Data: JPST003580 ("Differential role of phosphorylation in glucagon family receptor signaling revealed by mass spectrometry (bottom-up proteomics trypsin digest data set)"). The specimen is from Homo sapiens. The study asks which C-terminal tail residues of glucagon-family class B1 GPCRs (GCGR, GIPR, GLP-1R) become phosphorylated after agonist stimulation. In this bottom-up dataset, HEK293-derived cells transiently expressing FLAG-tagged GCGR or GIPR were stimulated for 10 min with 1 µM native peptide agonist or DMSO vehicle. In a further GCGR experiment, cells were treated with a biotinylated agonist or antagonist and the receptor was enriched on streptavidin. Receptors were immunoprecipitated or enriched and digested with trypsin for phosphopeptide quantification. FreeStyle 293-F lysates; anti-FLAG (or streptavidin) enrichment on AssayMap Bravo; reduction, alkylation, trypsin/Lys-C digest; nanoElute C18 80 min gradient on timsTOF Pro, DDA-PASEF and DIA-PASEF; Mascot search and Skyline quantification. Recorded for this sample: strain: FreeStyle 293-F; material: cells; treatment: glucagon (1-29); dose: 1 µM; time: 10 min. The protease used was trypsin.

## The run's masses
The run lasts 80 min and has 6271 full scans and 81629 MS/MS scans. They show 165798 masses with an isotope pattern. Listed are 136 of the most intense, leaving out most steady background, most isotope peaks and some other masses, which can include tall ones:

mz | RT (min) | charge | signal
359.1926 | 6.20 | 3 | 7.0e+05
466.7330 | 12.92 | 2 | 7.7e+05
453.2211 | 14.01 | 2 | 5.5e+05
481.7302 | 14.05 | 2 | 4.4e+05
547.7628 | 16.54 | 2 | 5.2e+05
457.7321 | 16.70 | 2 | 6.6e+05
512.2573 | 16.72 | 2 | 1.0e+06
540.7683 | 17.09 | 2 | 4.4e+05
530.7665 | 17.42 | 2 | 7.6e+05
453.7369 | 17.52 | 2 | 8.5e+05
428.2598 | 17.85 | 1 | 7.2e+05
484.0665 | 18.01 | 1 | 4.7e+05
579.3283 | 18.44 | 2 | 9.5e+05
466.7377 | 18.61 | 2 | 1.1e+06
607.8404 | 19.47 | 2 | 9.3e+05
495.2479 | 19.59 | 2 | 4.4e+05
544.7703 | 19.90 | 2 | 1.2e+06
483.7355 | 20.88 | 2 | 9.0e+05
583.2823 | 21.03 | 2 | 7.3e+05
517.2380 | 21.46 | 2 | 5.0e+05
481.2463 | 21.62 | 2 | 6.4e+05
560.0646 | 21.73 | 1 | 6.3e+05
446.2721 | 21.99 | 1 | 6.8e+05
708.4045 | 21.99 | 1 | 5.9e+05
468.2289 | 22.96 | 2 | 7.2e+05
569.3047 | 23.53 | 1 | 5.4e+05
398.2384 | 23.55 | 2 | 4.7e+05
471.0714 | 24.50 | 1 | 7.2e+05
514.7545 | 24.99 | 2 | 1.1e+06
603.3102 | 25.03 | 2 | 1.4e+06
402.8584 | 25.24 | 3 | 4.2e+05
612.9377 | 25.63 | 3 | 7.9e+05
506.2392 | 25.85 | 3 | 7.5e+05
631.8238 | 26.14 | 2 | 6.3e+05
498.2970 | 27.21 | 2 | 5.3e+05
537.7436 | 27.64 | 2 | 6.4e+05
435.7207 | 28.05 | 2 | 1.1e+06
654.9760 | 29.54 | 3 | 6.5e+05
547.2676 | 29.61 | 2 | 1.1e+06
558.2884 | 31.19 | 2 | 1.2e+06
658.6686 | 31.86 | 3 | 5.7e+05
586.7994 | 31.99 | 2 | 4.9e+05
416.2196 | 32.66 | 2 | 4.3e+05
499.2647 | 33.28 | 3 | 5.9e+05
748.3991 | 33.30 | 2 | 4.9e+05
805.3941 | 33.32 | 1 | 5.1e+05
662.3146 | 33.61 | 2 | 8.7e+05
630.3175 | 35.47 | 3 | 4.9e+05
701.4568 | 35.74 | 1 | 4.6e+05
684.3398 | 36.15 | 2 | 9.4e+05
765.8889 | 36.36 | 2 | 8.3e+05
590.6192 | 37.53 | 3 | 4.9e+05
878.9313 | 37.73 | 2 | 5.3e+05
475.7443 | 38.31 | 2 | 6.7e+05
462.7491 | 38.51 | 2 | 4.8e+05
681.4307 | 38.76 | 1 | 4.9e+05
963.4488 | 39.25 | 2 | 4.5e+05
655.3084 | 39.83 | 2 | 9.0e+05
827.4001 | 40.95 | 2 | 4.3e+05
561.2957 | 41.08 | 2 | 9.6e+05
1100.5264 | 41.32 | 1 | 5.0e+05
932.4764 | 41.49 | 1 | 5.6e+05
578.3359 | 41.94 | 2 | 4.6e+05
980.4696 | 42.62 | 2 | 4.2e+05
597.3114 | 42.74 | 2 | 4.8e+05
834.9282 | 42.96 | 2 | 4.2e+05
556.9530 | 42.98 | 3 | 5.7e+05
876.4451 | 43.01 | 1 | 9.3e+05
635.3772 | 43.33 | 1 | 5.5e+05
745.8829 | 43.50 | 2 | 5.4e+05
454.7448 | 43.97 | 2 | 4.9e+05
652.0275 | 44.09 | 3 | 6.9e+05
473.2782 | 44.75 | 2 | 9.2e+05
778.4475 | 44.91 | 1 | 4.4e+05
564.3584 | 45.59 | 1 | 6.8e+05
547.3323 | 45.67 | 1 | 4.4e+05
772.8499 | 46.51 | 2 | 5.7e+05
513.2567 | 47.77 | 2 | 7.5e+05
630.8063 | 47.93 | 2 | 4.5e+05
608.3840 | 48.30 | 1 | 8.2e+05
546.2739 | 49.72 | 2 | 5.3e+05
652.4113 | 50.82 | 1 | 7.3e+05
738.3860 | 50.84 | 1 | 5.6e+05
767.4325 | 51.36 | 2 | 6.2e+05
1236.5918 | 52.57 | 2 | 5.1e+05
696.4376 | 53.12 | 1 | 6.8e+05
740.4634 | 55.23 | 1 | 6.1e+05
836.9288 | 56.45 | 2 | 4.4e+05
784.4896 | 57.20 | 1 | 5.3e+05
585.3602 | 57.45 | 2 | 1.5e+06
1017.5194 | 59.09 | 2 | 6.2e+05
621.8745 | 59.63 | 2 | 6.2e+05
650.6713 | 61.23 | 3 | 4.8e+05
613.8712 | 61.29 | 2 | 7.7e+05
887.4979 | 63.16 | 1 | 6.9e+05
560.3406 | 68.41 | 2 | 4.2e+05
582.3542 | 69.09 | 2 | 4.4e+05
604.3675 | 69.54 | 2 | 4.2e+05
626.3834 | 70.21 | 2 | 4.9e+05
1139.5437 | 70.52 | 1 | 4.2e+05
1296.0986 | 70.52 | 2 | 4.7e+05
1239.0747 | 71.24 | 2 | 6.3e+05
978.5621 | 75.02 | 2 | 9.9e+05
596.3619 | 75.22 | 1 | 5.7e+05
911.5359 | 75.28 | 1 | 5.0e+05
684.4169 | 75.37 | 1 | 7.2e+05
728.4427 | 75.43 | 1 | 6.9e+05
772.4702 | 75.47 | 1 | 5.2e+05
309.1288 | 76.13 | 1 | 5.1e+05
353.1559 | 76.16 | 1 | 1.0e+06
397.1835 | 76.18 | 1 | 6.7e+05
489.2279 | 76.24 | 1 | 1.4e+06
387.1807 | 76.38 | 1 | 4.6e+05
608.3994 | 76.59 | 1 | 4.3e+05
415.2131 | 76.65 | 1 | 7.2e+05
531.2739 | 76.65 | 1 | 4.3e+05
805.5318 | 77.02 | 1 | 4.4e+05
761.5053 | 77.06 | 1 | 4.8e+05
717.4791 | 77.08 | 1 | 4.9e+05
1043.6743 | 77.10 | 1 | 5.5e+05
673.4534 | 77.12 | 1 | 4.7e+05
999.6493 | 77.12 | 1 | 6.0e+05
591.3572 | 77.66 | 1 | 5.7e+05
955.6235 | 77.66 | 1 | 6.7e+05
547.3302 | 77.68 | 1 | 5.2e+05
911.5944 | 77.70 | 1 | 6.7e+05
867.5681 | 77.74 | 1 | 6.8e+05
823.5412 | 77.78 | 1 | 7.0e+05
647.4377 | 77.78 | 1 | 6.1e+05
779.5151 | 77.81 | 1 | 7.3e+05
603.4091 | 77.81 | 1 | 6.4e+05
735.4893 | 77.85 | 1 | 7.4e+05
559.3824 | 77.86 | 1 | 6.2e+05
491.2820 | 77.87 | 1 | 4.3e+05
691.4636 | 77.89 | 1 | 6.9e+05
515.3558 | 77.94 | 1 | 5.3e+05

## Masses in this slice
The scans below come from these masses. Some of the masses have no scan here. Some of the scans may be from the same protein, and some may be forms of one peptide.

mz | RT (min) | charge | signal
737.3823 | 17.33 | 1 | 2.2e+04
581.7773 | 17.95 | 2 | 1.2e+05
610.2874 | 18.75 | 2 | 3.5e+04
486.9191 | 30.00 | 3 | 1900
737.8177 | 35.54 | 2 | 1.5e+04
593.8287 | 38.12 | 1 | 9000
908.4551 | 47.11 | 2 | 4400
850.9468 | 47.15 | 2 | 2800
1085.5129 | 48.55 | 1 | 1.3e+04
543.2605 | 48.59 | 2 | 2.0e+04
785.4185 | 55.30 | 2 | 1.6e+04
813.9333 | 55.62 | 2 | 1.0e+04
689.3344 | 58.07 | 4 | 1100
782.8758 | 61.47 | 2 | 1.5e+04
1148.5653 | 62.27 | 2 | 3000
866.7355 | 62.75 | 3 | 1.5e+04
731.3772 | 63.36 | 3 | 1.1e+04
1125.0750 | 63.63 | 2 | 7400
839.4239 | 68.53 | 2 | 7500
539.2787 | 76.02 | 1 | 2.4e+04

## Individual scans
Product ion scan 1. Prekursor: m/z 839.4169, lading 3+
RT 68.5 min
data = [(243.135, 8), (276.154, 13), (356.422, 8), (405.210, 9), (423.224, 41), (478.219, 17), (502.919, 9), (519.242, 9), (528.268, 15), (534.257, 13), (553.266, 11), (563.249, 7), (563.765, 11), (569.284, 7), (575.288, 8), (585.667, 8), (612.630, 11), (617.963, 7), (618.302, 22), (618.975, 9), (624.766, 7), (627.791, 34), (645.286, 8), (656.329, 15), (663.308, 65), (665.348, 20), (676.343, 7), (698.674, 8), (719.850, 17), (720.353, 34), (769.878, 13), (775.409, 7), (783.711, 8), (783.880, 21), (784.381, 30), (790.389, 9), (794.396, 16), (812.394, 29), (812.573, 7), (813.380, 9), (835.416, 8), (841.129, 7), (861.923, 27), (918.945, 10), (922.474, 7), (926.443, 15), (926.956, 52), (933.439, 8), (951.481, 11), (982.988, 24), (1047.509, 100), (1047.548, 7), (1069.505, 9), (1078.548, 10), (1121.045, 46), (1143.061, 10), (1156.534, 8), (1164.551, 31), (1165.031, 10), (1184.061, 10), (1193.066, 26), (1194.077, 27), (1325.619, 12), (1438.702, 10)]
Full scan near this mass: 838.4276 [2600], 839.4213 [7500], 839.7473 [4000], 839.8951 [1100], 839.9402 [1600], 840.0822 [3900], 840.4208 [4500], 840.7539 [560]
Best candidate: SISHYHETLGEALQGVELEFSGL - near certain, 99%
From: Transmembrane 9 superfamily member 3 (TM9SF3, Q9HD45)
Annotation: 1047.509 -> b(19)++, 663.308 -> b(12)++, 1121.045 -> b(20)++, 423.224 -> y(4), 627.791 -> b(11)++, 1164.551 -> b(21)++, 784.381 -> b(14)++ iso1, 812.394 -> b(15)++, 861.923 -> b(16)++, 1193.066 -> b(22)++, 982.988 -> b(18)++, 783.880 -> b(14)++, 665.348 -> y(6), 478.219 -> b(8)++, 719.850 -> b(13)++, 794.396 -> y(7), 926.443 -> b(17)++, 534.257 -> y(5)-H2O, 276.154 -> y(3), 1325.619 -> b(12), 1184.061 -> b(22)-H2O++, 1438.702 -> b(13), 1078.548 -> y(10), 405.210 -> y(4)-H2O, 519.242 -> internal-ELEF, 243.135 -> internal-EL

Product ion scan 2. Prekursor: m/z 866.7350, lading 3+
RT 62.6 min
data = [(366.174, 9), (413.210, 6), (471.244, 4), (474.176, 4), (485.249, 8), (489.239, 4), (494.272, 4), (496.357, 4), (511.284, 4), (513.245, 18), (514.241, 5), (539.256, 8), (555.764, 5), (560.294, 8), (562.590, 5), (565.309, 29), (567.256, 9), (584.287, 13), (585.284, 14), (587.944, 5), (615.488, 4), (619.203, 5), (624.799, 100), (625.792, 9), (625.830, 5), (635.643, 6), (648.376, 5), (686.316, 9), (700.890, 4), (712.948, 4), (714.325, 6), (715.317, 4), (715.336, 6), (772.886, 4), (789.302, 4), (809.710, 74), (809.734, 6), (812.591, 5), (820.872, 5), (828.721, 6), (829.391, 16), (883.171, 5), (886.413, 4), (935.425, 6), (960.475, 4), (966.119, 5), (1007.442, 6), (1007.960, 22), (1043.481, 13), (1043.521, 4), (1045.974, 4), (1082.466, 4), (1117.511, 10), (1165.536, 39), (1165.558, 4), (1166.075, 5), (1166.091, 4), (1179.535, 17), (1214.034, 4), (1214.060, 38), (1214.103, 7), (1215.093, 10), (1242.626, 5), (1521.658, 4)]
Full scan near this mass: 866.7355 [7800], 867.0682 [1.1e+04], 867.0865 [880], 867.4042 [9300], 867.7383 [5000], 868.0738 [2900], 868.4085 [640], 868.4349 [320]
Best candidate: [+57.0215]-GGPPFAFVEFEDPRDAEDAVYGR - long shot, 35%; else none of these - likely, 65%
From: Serine/arginine-rich splicing factor 1 (SRSF1, Q07955), if the peptide is right
Annotation: 624.799 -> y(11)++, 809.710 -> y(21)+++, 1165.536 -> y(20)++, 1214.060 -> y(21)++, 565.309 -> y(5), 1007.960 -> y(17)++, 513.245 -> b(5), 584.287 -> b(6), 1043.481 -> y(18)++, 366.174 -> b(4), 485.249 -> a(5), 828.721 -> y(22)+++, 494.272 -> y(4), 886.413 -> b(16)-H2O++

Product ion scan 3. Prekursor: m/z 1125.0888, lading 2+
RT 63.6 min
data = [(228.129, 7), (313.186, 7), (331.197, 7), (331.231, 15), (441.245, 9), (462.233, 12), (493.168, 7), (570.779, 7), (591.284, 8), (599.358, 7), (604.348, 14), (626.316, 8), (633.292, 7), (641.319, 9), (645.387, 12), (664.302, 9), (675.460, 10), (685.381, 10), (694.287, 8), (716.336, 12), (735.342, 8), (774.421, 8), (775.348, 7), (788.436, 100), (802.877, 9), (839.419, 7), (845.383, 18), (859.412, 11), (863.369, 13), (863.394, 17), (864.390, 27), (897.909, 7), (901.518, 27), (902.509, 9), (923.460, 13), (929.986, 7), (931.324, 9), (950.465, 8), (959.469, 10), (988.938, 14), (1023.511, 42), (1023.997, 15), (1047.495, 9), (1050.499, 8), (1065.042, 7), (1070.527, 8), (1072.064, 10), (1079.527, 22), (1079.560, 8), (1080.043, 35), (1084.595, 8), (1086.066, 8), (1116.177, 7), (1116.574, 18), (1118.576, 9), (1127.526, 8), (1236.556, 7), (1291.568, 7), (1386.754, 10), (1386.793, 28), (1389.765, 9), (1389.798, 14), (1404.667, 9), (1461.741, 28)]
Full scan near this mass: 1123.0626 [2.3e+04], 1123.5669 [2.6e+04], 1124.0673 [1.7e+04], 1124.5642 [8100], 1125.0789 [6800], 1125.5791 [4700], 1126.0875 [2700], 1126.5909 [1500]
Best candidate: [+57.0215]-LGYAGNTEPQFIIPSC[+57.0215]IAIK - long shot, 35%; else none of these - likely, 65%
From: Actin-related protein 3 (ACTR3, P61158), if the peptide is right
Annotation: 788.436 -> y(7), 1461.741 -> b(13), 1386.793 -> y(12), 901.518 -> y(8), 845.383 -> b(8)-H2O, 1116.574 -> precursor-NH3++, 863.394 -> b(8), 331.231 -> y(3), 604.348 -> y(5), 462.233 -> b(4), 716.336 -> b(7)-H2O, 685.381 -> y(12)-NH3++, 929.986 -> y(17)++, 633.292 -> b(6), 599.358 -> internal-PQFII

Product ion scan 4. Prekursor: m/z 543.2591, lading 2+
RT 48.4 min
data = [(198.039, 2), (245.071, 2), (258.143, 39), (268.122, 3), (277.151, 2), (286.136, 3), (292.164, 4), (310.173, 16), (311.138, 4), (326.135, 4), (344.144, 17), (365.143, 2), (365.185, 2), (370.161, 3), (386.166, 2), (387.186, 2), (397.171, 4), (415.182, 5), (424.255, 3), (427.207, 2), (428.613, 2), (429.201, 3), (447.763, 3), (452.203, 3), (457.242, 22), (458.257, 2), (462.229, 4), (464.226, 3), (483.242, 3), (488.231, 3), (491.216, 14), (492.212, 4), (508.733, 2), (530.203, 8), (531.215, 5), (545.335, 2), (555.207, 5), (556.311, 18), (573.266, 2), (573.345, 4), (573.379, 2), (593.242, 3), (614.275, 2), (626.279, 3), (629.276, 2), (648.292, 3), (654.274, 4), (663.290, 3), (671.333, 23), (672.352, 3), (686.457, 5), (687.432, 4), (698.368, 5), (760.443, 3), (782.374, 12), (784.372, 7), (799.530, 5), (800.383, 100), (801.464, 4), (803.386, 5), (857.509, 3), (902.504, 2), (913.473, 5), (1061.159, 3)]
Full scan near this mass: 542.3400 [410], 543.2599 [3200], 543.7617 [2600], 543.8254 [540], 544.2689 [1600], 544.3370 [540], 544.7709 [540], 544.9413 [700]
Best candidate: [+57.0215]-DIEDVFYK - very likely, 85%; else none of these - long shot, 15%
From: Serine/arginine-rich splicing factor 1 (SRSF1, Q07955)
Annotation: 800.383 -> y(6), 258.143 -> a(2), 671.333 -> y(5), 457.242 -> y(3), 556.311 -> y(4), 344.144 -> internal-EDV, 310.173 -> y(2), 782.374 -> y(6)-H2O, 530.203 -> b(4), 913.473 -> y(7), 415.182 -> b(3), 326.135 -> internal-EDV-H2O, 311.138 -> internal-FY, 292.164 -> y(2)-H2O, 397.171 -> b(3)-H2O, 286.136 -> b(2), 387.186 -> a(3), 629.276 -> b(5)

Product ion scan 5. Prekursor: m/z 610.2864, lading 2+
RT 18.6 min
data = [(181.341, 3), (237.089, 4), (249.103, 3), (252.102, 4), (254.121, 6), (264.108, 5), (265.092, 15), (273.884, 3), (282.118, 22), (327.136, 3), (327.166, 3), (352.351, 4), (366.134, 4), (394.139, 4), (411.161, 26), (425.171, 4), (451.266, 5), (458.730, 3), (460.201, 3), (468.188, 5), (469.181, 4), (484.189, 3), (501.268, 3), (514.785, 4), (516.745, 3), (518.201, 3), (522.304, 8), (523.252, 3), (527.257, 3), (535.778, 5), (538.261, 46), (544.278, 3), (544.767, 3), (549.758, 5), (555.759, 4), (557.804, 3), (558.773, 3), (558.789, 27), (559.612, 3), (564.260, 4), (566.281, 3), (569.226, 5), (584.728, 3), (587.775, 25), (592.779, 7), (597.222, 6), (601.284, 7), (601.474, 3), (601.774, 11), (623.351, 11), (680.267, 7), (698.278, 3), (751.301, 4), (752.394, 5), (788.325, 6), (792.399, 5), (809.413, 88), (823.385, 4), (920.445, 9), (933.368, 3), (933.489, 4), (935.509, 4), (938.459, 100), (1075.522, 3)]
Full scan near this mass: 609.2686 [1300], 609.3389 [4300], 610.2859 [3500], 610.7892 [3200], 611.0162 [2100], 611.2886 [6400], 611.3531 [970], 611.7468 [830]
Best candidate: [+57.0215]-SHEGETAYIR - likely, 80%; else none of these - long shot, 20%
From: Serine/arginine-rich splicing factor 1 (SRSF1, Q07955), if the peptide is right
Annotation: 938.459 -> y(8), 809.413 -> y(7), 538.261 -> y(9)++, 411.161 -> b(3), 282.118 -> b(2), 601.774 -> precursor-NH3++, 623.351 -> y(5), 920.445 -> y(8)-H2O, 522.304 -> y(4), 601.284 -> precursor-H2O++, 680.267 -> b(6)-H2O, 254.121 -> a(2), 597.222 -> b(5), 792.399 -> y(7)-NH3, 468.188 -> b(4), 264.108 -> b(2)-H2O, 752.394 -> y(6), 451.266 -> y(3), 751.301 -> b(7)-H2O, 698.278 -> b(6), 1075.522 -> y(9)

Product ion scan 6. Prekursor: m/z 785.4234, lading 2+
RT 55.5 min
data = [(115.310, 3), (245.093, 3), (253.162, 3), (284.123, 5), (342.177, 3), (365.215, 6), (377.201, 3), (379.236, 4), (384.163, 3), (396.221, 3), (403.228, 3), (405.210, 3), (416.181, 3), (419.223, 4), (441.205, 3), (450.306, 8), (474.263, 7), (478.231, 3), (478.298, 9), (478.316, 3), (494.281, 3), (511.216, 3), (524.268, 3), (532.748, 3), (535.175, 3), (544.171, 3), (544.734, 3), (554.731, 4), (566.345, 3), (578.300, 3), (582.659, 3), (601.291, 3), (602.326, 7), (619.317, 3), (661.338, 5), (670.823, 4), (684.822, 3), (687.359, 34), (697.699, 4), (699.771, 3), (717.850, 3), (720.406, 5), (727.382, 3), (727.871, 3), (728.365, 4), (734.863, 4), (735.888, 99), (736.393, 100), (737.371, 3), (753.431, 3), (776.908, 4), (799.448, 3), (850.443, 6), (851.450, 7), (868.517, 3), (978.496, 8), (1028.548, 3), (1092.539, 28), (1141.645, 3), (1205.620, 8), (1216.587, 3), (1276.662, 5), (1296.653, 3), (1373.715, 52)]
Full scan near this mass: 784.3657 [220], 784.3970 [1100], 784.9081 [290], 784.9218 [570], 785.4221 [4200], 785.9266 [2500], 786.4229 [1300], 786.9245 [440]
Best candidate: VPPAINQFTQALDR - near certain, 99%
From: Large ribosomal subunit protein eL8 (RPL7A, P62424)
Annotation: 736.393 -> y(13)++ iso1, 735.888 -> y(13)++, 1373.715 -> y(12), 687.359 -> y(12)++, 1092.539 -> y(9), 478.298 -> b(5), 978.496 -> y(8), 450.306 -> a(5), 1205.620 -> y(10), 474.263 -> y(4), 602.326 -> y(5), 850.443 -> y(7), 365.215 -> b(4), 720.406 -> b(7), 1276.662 -> y(11), 379.236 -> internal-PPAI, 776.908 -> precursor-NH3++, 403.228 -> y(3), 727.382 -> y(13)-NH3++, 396.221 -> internal-PAIN

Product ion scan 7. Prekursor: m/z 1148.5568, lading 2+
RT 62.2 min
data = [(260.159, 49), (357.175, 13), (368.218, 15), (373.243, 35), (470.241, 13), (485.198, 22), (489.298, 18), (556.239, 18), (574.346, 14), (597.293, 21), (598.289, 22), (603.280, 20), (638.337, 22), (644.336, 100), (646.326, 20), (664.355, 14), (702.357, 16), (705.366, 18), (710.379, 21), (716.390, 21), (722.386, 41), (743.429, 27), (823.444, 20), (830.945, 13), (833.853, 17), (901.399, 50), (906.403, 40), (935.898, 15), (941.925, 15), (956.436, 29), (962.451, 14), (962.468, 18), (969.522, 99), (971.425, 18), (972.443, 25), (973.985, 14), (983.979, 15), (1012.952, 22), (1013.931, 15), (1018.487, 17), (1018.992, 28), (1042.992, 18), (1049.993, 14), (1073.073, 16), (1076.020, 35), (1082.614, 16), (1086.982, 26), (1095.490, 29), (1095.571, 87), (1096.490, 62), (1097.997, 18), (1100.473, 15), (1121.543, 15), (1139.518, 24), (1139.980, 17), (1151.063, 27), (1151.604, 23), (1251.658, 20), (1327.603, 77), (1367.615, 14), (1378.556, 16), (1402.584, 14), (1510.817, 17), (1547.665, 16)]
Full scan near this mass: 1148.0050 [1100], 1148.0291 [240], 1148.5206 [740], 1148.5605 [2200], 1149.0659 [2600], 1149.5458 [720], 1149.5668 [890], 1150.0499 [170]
Best candidate: GEAVDEGEIAENLPEQEILIQ - very likely, 90%
From: Cytoplasmic dynein 1 heavy chain 1 (DYNC1H1, Q14204)
Annotation: 969.522 -> y(8), 1327.603 -> b(13), 260.159 -> y(2), 373.243 -> y(3), 743.429 -> y(6), 971.425 -> b(10), 1082.614 -> y(9), 1100.473 -> b(11), 357.175 -> b(4)

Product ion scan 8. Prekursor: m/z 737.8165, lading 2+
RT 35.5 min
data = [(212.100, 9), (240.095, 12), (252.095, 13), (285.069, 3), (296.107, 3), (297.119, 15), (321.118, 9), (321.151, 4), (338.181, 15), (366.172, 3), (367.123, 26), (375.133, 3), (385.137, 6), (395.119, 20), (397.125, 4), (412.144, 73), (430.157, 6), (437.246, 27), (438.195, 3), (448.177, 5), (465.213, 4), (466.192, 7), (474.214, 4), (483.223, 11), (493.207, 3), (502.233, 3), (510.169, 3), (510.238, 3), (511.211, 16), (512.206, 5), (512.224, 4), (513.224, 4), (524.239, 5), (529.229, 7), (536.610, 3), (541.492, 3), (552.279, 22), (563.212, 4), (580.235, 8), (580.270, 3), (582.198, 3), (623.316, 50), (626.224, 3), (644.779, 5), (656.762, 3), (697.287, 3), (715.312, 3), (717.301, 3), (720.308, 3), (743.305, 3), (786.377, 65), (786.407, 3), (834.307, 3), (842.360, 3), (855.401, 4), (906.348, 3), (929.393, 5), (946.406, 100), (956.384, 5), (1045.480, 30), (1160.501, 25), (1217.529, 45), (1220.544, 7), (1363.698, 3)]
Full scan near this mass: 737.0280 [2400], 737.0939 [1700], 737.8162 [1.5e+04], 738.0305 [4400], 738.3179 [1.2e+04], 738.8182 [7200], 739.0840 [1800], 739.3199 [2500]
Best candidate: E[+57.0215]AGDVC[+57.0215]YADVYR - likely, 65%; else [+57.0215]-EAGDVC[+57.0215]YADVYR - long shot, 15%; else none of these - long shot, 20%
Localization is not certain.
From: Serine/arginine-rich splicing factor 1 (SRSF1, Q07955), if the peptide is right
Annotation, assuming the first: 946.406 -> y(7), 412.144 -> b(4)-H2O, 786.377 -> y(6), 623.316 -> y(5), 1217.529 -> y(10), 1045.480 -> y(8), 437.246 -> y(3), 1160.501 -> y(9), 552.279 -> y(4), 511.211 -> b(5)-H2O, 297.119 -> b(3)-H2O, 338.181 -> y(2), 240.095 -> b(2)-H2O, 529.229 -> b(5), 430.157 -> b(4), 929.393 -> y(7)-NH3, 644.779 -> y(11)++, 321.151 -> y(2)-NH3, 834.307 -> b(7)-H2O, 375.133 -> internal-DVC[+57.0215], 510.169 -> internal-C[+57.0215]YAD

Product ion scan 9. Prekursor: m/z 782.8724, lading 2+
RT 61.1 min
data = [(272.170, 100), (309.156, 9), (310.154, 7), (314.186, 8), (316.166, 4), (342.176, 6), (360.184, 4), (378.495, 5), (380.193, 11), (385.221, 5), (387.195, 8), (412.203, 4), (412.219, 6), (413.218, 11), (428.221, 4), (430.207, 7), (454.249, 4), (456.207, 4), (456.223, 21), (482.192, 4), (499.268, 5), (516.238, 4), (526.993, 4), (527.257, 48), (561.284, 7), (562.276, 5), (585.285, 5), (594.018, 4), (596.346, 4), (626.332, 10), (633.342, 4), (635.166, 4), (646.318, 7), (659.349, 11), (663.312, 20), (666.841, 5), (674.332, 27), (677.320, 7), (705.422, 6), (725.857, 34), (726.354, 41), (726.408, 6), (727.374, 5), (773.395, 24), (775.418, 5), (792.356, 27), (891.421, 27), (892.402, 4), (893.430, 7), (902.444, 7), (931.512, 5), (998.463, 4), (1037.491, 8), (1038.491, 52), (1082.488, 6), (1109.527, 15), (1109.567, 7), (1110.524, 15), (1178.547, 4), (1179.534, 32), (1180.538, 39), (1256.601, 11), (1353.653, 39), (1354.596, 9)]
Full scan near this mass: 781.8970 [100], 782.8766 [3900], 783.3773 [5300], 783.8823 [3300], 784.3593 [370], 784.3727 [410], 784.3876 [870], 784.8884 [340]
Best candidate: GGPPFAFVEFEDPR - near certain, 99%
From: Serine/arginine-rich splicing factor 1 (SRSF1, Q07955)
Annotation: 272.170 -> y(2), 1038.491 -> y(8), 527.257 -> b(6), 726.354 -> y(12)++ iso1, 1353.653 -> y(11), 725.857 -> y(12)++, 792.356 -> y(6), 891.421 -> y(7), 674.332 -> b(7), 773.395 -> b(8), 456.223 -> b(5), 663.312 -> y(5), 1110.524 -> y(9) iso1, 1109.527 -> y(9), 1256.601 -> y(10), 413.218 -> internal-PPFA, 309.156 -> b(4), 387.195 -> y(3), 677.320 -> y(11)++, 902.444 -> b(9), 499.268 -> a(6), 316.166 -> internal-PFA, 1178.547 -> b(11), 516.238 -> y(4)

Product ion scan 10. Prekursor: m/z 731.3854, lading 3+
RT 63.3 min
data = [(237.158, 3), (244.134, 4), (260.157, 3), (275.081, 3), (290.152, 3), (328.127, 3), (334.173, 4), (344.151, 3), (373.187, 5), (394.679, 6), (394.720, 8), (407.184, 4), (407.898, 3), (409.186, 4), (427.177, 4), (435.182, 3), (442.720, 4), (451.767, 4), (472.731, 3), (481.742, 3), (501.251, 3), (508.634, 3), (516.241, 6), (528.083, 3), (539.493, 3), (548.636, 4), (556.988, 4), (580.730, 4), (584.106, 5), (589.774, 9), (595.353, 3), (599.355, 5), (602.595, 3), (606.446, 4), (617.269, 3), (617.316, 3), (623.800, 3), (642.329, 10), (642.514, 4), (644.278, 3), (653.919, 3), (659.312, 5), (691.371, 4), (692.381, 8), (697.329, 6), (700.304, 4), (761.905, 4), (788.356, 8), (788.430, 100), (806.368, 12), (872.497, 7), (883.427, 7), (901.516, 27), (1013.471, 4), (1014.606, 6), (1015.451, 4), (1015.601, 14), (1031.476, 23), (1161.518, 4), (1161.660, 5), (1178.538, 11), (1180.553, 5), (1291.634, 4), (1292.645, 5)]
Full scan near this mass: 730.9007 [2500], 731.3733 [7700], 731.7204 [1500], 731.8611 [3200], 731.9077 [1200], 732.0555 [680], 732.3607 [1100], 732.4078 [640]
Best candidate: LGYAGNTEPQFIIPSC[+57.0215]IAIK - very likely, 90%
From: Actin-related protein 3 (ACTR3, P61158)
Annotation: 788.430 -> y(7), 901.516 -> y(8), 1031.476 -> b(10), 806.368 -> b(8), 1178.538 -> b(11), 642.329 -> internal-PSC[+57.0215]IAI, 394.720 -> y(7)++, 788.356 -> b(8)-H2O, 1014.606 -> y(9), 1292.645 -> b(12) iso1, 599.355 -> internal-PQFII, 373.187 -> internal-PQF, 659.312 -> b(7)-H2O, 1161.660 -> y(10), 691.371 -> y(6), 1013.471 -> b(10)-H2O, 334.173 -> b(3), 1291.634 -> b(12), 1161.518 -> b(11)-NH3

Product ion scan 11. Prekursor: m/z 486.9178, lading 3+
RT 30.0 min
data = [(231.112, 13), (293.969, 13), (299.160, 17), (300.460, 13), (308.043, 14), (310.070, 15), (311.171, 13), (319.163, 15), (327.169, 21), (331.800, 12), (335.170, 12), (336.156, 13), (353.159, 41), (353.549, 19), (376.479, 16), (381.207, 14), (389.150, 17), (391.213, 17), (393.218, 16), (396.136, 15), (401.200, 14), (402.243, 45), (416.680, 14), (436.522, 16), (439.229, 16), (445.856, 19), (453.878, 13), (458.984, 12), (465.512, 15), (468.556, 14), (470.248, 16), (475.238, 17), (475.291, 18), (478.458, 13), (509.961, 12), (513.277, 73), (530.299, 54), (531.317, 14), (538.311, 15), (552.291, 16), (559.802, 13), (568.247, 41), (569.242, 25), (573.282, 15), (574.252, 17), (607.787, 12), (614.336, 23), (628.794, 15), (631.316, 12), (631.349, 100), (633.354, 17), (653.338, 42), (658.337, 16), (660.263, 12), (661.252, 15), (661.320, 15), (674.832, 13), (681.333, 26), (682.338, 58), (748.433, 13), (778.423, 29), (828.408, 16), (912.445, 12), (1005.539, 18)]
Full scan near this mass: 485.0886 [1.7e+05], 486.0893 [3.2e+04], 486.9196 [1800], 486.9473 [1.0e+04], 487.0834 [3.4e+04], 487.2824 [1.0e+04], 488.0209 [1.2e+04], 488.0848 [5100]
Best candidate: SQTHNIFTQAGVR - near certain, 99%
From: Zinc transporter 7 (SLC30A7, Q8NEW0)
Annotation: 631.349 -> y(6), 513.277 -> y(5)-NH3, 530.299 -> y(5), 402.243 -> y(4), 653.338 -> a(6), 353.159 -> internal-THN, 568.247 -> b(5), 778.423 -> y(7), 681.333 -> b(6), 614.336 -> y(6)-NH3, 1005.539 -> y(9), 828.408 -> b(7), 381.207 -> y(7)-NH3++

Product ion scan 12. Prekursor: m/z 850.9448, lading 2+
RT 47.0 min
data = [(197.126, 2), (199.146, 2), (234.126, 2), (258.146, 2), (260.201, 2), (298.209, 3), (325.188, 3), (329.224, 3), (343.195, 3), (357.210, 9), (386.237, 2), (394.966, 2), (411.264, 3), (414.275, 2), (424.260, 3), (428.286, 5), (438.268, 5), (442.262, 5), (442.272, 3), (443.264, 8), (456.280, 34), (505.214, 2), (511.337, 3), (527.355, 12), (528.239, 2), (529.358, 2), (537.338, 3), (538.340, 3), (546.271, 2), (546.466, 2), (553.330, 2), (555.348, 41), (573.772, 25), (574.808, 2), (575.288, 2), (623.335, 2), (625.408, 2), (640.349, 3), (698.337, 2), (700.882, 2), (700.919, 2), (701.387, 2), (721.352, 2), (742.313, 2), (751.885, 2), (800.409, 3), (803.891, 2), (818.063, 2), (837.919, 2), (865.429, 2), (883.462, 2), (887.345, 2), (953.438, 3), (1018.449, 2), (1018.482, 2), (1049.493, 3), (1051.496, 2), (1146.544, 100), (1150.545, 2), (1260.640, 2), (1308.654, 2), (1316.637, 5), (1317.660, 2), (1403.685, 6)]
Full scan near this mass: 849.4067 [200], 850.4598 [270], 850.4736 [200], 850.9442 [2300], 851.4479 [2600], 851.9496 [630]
Best candidate: VVVSGLPPSGSW[+31.9898]QDLK - likely, 80%; else none of these - long shot, 20%
From: Serine/arginine-rich splicing factor 1 (SRSF1, Q07955), if the peptide is right
Annotation: 1146.544 -> y(10), 555.348 -> b(6), 573.772 -> y(10)++, 527.355 -> a(6), 357.210 -> y(3)-H2O, 1403.685 -> y(13), 442.262 -> b(5), 1316.637 -> y(12), 1049.493 -> y(9), 424.260 -> b(5)-H2O, 343.195 -> internal-VVSG, 537.338 -> b(6)-H2O, 298.209 -> b(3), 260.201 -> y(2), 258.146 -> internal-SGL, 1308.654 -> b(13)-H2O, 199.146 -> b(2), 414.275 -> a(5), 721.352 -> y(5), 751.885 -> y(14)++

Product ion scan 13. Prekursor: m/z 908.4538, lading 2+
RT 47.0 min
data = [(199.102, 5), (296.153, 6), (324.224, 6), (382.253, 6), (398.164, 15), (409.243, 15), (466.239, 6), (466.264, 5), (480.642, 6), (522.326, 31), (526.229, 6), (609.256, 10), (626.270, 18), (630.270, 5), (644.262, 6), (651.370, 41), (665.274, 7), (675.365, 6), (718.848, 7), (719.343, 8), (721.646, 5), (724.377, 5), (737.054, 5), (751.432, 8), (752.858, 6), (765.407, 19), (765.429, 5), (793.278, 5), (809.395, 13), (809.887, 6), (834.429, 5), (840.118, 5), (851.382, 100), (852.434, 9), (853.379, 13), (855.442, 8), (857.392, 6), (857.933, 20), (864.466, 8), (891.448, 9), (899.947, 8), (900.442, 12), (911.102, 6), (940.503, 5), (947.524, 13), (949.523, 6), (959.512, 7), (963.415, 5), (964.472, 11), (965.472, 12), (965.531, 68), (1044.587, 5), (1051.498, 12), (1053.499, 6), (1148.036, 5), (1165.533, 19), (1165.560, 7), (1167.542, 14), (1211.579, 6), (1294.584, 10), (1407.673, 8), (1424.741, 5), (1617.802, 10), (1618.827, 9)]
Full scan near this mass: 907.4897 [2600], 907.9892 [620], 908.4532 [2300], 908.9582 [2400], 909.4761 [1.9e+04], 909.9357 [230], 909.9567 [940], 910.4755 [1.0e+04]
Best candidate: TPPLLENSLPQC[+57.0215]YQR - near certain, 99%
From: Zinc transporter 7 (SLC30A7, Q8NEW0)
Annotation: 851.382 -> y(6), 965.531 -> b(9), 651.370 -> b(6), 522.326 -> b(5), 857.933 -> y(14)++, 1165.533 -> y(9), 765.407 -> b(7), 626.270 -> y(4), 409.243 -> b(4), 947.524 -> b(9)-H2O, 809.395 -> y(13)++, 1051.498 -> y(8), 965.472 -> y(7) iso1, 900.442 -> precursor-NH3++ iso1, 964.472 -> y(7), 1294.584 -> y(10), 1617.802 -> y(13), 852.434 -> b(8), 899.947 -> precursor-NH3++, 1407.673 -> y(11), 466.239 -> y(3), 834.429 -> b(8)-H2O

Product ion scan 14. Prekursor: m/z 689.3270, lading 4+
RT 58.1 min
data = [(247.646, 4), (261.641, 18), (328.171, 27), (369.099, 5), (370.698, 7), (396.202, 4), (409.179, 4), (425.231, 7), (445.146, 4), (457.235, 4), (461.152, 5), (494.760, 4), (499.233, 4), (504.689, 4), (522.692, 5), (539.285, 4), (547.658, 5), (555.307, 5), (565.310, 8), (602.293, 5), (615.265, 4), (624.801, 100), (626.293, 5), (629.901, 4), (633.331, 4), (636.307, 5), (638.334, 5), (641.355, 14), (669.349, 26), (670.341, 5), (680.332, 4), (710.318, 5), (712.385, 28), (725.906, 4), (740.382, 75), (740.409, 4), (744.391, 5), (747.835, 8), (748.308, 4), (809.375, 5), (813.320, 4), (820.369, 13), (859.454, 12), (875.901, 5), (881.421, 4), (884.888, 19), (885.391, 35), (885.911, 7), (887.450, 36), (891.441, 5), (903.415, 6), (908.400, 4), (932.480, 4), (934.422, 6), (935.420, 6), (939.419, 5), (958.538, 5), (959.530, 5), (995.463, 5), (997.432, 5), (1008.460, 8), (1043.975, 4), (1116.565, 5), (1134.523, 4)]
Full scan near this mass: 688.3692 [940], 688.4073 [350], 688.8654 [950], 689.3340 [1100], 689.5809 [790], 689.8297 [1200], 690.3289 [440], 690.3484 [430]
Best candidate: [+57.0215]-RGGPPFAFVEFEDPRDAEDAVYGR - likely, 75%; else none of these - long shot, 25%
From: Serine/arginine-rich splicing factor 1 (SRSF1, Q07955), if the peptide is right
Annotation: 624.801 -> y(11)++, 740.382 -> b(7), 887.450 -> b(8), 885.391 -> y(15)++ iso1, 712.385 -> a(7), 328.171 -> b(3), 669.349 -> b(6), 884.888 -> y(15)++, 261.641 -> b(5)++, 820.369 -> y(14)++, 859.454 -> a(8), 565.310 -> y(5), 425.231 -> b(4), 370.698 -> b(7)++, 934.422 -> y(16)++, 809.375 -> y(7), 1134.523 -> y(10)-NH3, 680.332 -> y(6)

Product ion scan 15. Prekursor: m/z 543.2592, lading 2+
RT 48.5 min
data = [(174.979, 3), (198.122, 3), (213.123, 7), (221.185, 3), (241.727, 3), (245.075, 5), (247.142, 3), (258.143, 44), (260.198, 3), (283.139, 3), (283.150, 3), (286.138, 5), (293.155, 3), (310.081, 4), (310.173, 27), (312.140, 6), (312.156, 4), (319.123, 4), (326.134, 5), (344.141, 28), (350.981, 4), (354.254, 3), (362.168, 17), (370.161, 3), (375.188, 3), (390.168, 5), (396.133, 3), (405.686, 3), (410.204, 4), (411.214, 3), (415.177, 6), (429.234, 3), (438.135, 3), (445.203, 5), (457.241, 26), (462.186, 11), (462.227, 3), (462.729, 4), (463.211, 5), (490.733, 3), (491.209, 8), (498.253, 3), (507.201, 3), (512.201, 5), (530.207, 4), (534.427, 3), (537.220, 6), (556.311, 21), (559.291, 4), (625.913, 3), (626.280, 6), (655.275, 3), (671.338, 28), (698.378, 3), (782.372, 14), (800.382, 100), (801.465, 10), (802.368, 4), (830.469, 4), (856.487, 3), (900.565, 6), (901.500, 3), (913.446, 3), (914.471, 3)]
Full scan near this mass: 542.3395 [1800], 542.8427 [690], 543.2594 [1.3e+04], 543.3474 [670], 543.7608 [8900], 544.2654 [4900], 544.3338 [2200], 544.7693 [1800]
Same precursor as scan 4 and at about the same time. Recurring here: that scan's b(2), b(3), b(4), y(2), y(3), y(4), y(5) and y(6).
Best candidate: [+57.0215]-DIEDVFYK - likely, 65%; else D[+57.0215]IEDVFYK - long shot, 5%; else none of these - long shot, 30%
Localization is not certain.
From: Serine/arginine-rich splicing factor 1 (SRSF1, Q07955), if the peptide is right
Annotation, assuming the first: 800.382 -> y(6), 258.143 -> a(2), 671.338 -> y(5), 344.141 -> internal-EDV, 310.173 -> y(2), 457.241 -> y(3), 556.311 -> y(4), 362.168 -> internal-DVF, 782.372 -> y(6)-H2O, 491.209 -> internal-EDVF, 415.177 -> b(3), 326.134 -> internal-EDV-H2O, 286.138 -> b(2), 245.075 -> internal-ED, 512.201 -> b(4)-H2O, 410.204 -> internal-VFY, 530.207 -> b(4), 247.142 -> internal-VF

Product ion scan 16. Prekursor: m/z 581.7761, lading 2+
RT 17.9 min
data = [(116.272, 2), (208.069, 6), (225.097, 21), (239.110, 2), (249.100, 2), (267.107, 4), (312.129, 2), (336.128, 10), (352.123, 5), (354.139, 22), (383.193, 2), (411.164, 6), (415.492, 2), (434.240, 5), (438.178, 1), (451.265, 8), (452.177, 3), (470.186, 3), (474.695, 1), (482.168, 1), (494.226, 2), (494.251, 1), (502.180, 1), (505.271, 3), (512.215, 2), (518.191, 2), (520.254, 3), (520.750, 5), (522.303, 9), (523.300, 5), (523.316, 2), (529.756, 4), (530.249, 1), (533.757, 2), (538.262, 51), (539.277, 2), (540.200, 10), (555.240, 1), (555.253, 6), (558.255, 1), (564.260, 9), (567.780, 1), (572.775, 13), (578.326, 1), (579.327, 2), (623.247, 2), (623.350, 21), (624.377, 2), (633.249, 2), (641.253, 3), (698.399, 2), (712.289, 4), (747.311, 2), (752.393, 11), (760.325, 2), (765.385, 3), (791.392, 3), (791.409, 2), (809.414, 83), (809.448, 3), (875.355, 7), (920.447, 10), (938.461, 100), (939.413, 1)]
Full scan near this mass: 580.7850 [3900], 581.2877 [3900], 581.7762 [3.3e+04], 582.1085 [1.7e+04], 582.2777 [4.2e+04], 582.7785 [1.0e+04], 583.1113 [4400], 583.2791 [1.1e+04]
Best candidate: SHEGETAYIR - near certain, 99%
From: Serine/arginine-rich splicing factor 1 (SRSF1, Q07955)
Annotation: 938.461 -> y(8), 809.414 -> y(7), 538.262 -> y(9)++, 354.139 -> b(3), 225.097 -> b(2), 623.350 -> y(5), 572.775 -> precursor-H2O++, 752.393 -> y(6), 336.128 -> b(3)-H2O, 920.447 -> y(8)-H2O, 540.200 -> b(5), 522.303 -> y(4), 451.265 -> y(3), 875.355 -> b(8), 411.164 -> b(4), 434.240 -> y(3)-NH3, 267.107 -> internal-HE, 712.289 -> b(7), 529.756 -> y(9)-NH3++, 641.253 -> b(6), 505.271 -> y(4)-NH3, 623.247 -> b(6)-H2O, 791.409 -> y(7)-H2O, 249.100 -> internal-HE-H2O, 312.129 -> b(6)-H2O++, 438.178 -> b(8)++

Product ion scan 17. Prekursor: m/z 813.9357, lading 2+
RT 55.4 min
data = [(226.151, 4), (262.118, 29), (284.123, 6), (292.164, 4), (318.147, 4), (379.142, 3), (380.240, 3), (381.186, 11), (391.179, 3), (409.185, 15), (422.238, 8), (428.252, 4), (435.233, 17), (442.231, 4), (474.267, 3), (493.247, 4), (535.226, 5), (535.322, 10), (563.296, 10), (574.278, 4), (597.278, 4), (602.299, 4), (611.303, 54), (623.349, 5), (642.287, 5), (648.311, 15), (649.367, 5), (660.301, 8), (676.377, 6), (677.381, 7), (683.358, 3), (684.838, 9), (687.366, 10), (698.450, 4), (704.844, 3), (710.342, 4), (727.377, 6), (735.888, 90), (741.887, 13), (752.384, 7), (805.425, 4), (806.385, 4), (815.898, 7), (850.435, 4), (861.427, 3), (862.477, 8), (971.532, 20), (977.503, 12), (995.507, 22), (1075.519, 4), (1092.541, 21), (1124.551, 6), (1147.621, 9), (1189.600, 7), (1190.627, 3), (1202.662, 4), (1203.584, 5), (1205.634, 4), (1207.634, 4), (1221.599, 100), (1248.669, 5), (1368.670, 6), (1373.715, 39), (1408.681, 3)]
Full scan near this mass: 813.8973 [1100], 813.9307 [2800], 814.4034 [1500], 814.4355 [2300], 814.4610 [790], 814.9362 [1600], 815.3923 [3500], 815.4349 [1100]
Compared with scan 6, the neutral mass is about 57.02 Da heavier. Recurring here: that scan's y(4), y(7), y(9), y(10), y(12), y(12)++ and y(13)++. Moved by the same mass: that scan's b(4) to 422.238, b(5) to 535.322.
Best candidate: [+57.0215]-VPPAINQFTQALDR - very likely, 90%
From: Large ribosomal subunit protein eL8 (RPL7A, P62424)
Annotation: 735.888 -> y(13)++, 1373.715 -> y(12), 1092.541 -> y(9), 687.366 -> y(12)++, 535.322 -> b(5), 422.238 -> b(4), 727.377 -> y(13)-NH3++, 649.367 -> b(6), 1075.519 -> y(9)-NH3, 850.435 -> y(7), 1205.634 -> y(10), 805.425 -> precursor-NH3++, 226.151 -> a(2), 474.267 -> y(4)

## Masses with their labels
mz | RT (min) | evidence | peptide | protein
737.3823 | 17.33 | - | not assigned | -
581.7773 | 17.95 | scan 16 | SHEGETAYIR | SRSF1
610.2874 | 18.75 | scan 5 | [+57.0215]-SHEGETAYIR (uncertain) | SRSF1, if the peptide is right
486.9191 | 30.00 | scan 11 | SQTHNIFTQAGVR | SLC30A7
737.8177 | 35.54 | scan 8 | E[+57.0215]AGDVC[+57.0215]YADVYR (uncertain) | SRSF1, if the peptide is right
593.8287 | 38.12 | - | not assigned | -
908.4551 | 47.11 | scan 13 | TPPLLENSLPQC[+57.0215]YQR | SLC30A7
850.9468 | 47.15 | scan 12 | VVVSGLPPSGSW[+31.9898]QDLK (uncertain) | SRSF1, if the peptide is right
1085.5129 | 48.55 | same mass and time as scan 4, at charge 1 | [+57.0215]-DIEDVFYK | SRSF1
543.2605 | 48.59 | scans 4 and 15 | [+57.0215]-DIEDVFYK | SRSF1
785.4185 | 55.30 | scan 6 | VPPAINQFTQALDR | RPL7A
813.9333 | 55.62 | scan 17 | [+57.0215]-VPPAINQFTQALDR | RPL7A
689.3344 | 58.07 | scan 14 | [+57.0215]-RGGPPFAFVEFEDPRDAEDAVYGR (uncertain) | SRSF1, if the peptide is right
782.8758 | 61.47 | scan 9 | GGPPFAFVEFEDPR | SRSF1
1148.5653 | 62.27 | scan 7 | GEAVDEGEIAENLPEQEILIQ | DYNC1H1
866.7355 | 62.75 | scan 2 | [+57.0215]-GGPPFAFVEFEDPRDAEDAVYGR (only a guess) | SRSF1, if the peptide is right
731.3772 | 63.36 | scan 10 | LGYAGNTEPQFIIPSC[+57.0215]IAIK | ACTR3
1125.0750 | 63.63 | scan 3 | [+57.0215]-LGYAGNTEPQFIIPSC[+57.0215]IAIK (only a guess) | ACTR3, if the peptide is right
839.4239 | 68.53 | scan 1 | SISHYHETLGEALQGVELEFSGL | TM9SF3
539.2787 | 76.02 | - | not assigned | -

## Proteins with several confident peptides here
- Scans 4, 9 and 16: 3 peptides of Serine/arginine-rich splicing factor 1 (SRSF1, Q07955). These scans cover residues 31-38, 52-65 and 182-191 of its 248 residues. Scans 2, 5, 8, 12, 14 and 15 may belong here too.
- Scans 11 and 13: 2 peptides of Zinc transporter 7 (SLC30A7, Q8NEW0). These scans cover residues 297-311 and 353-365 of its 376 residues.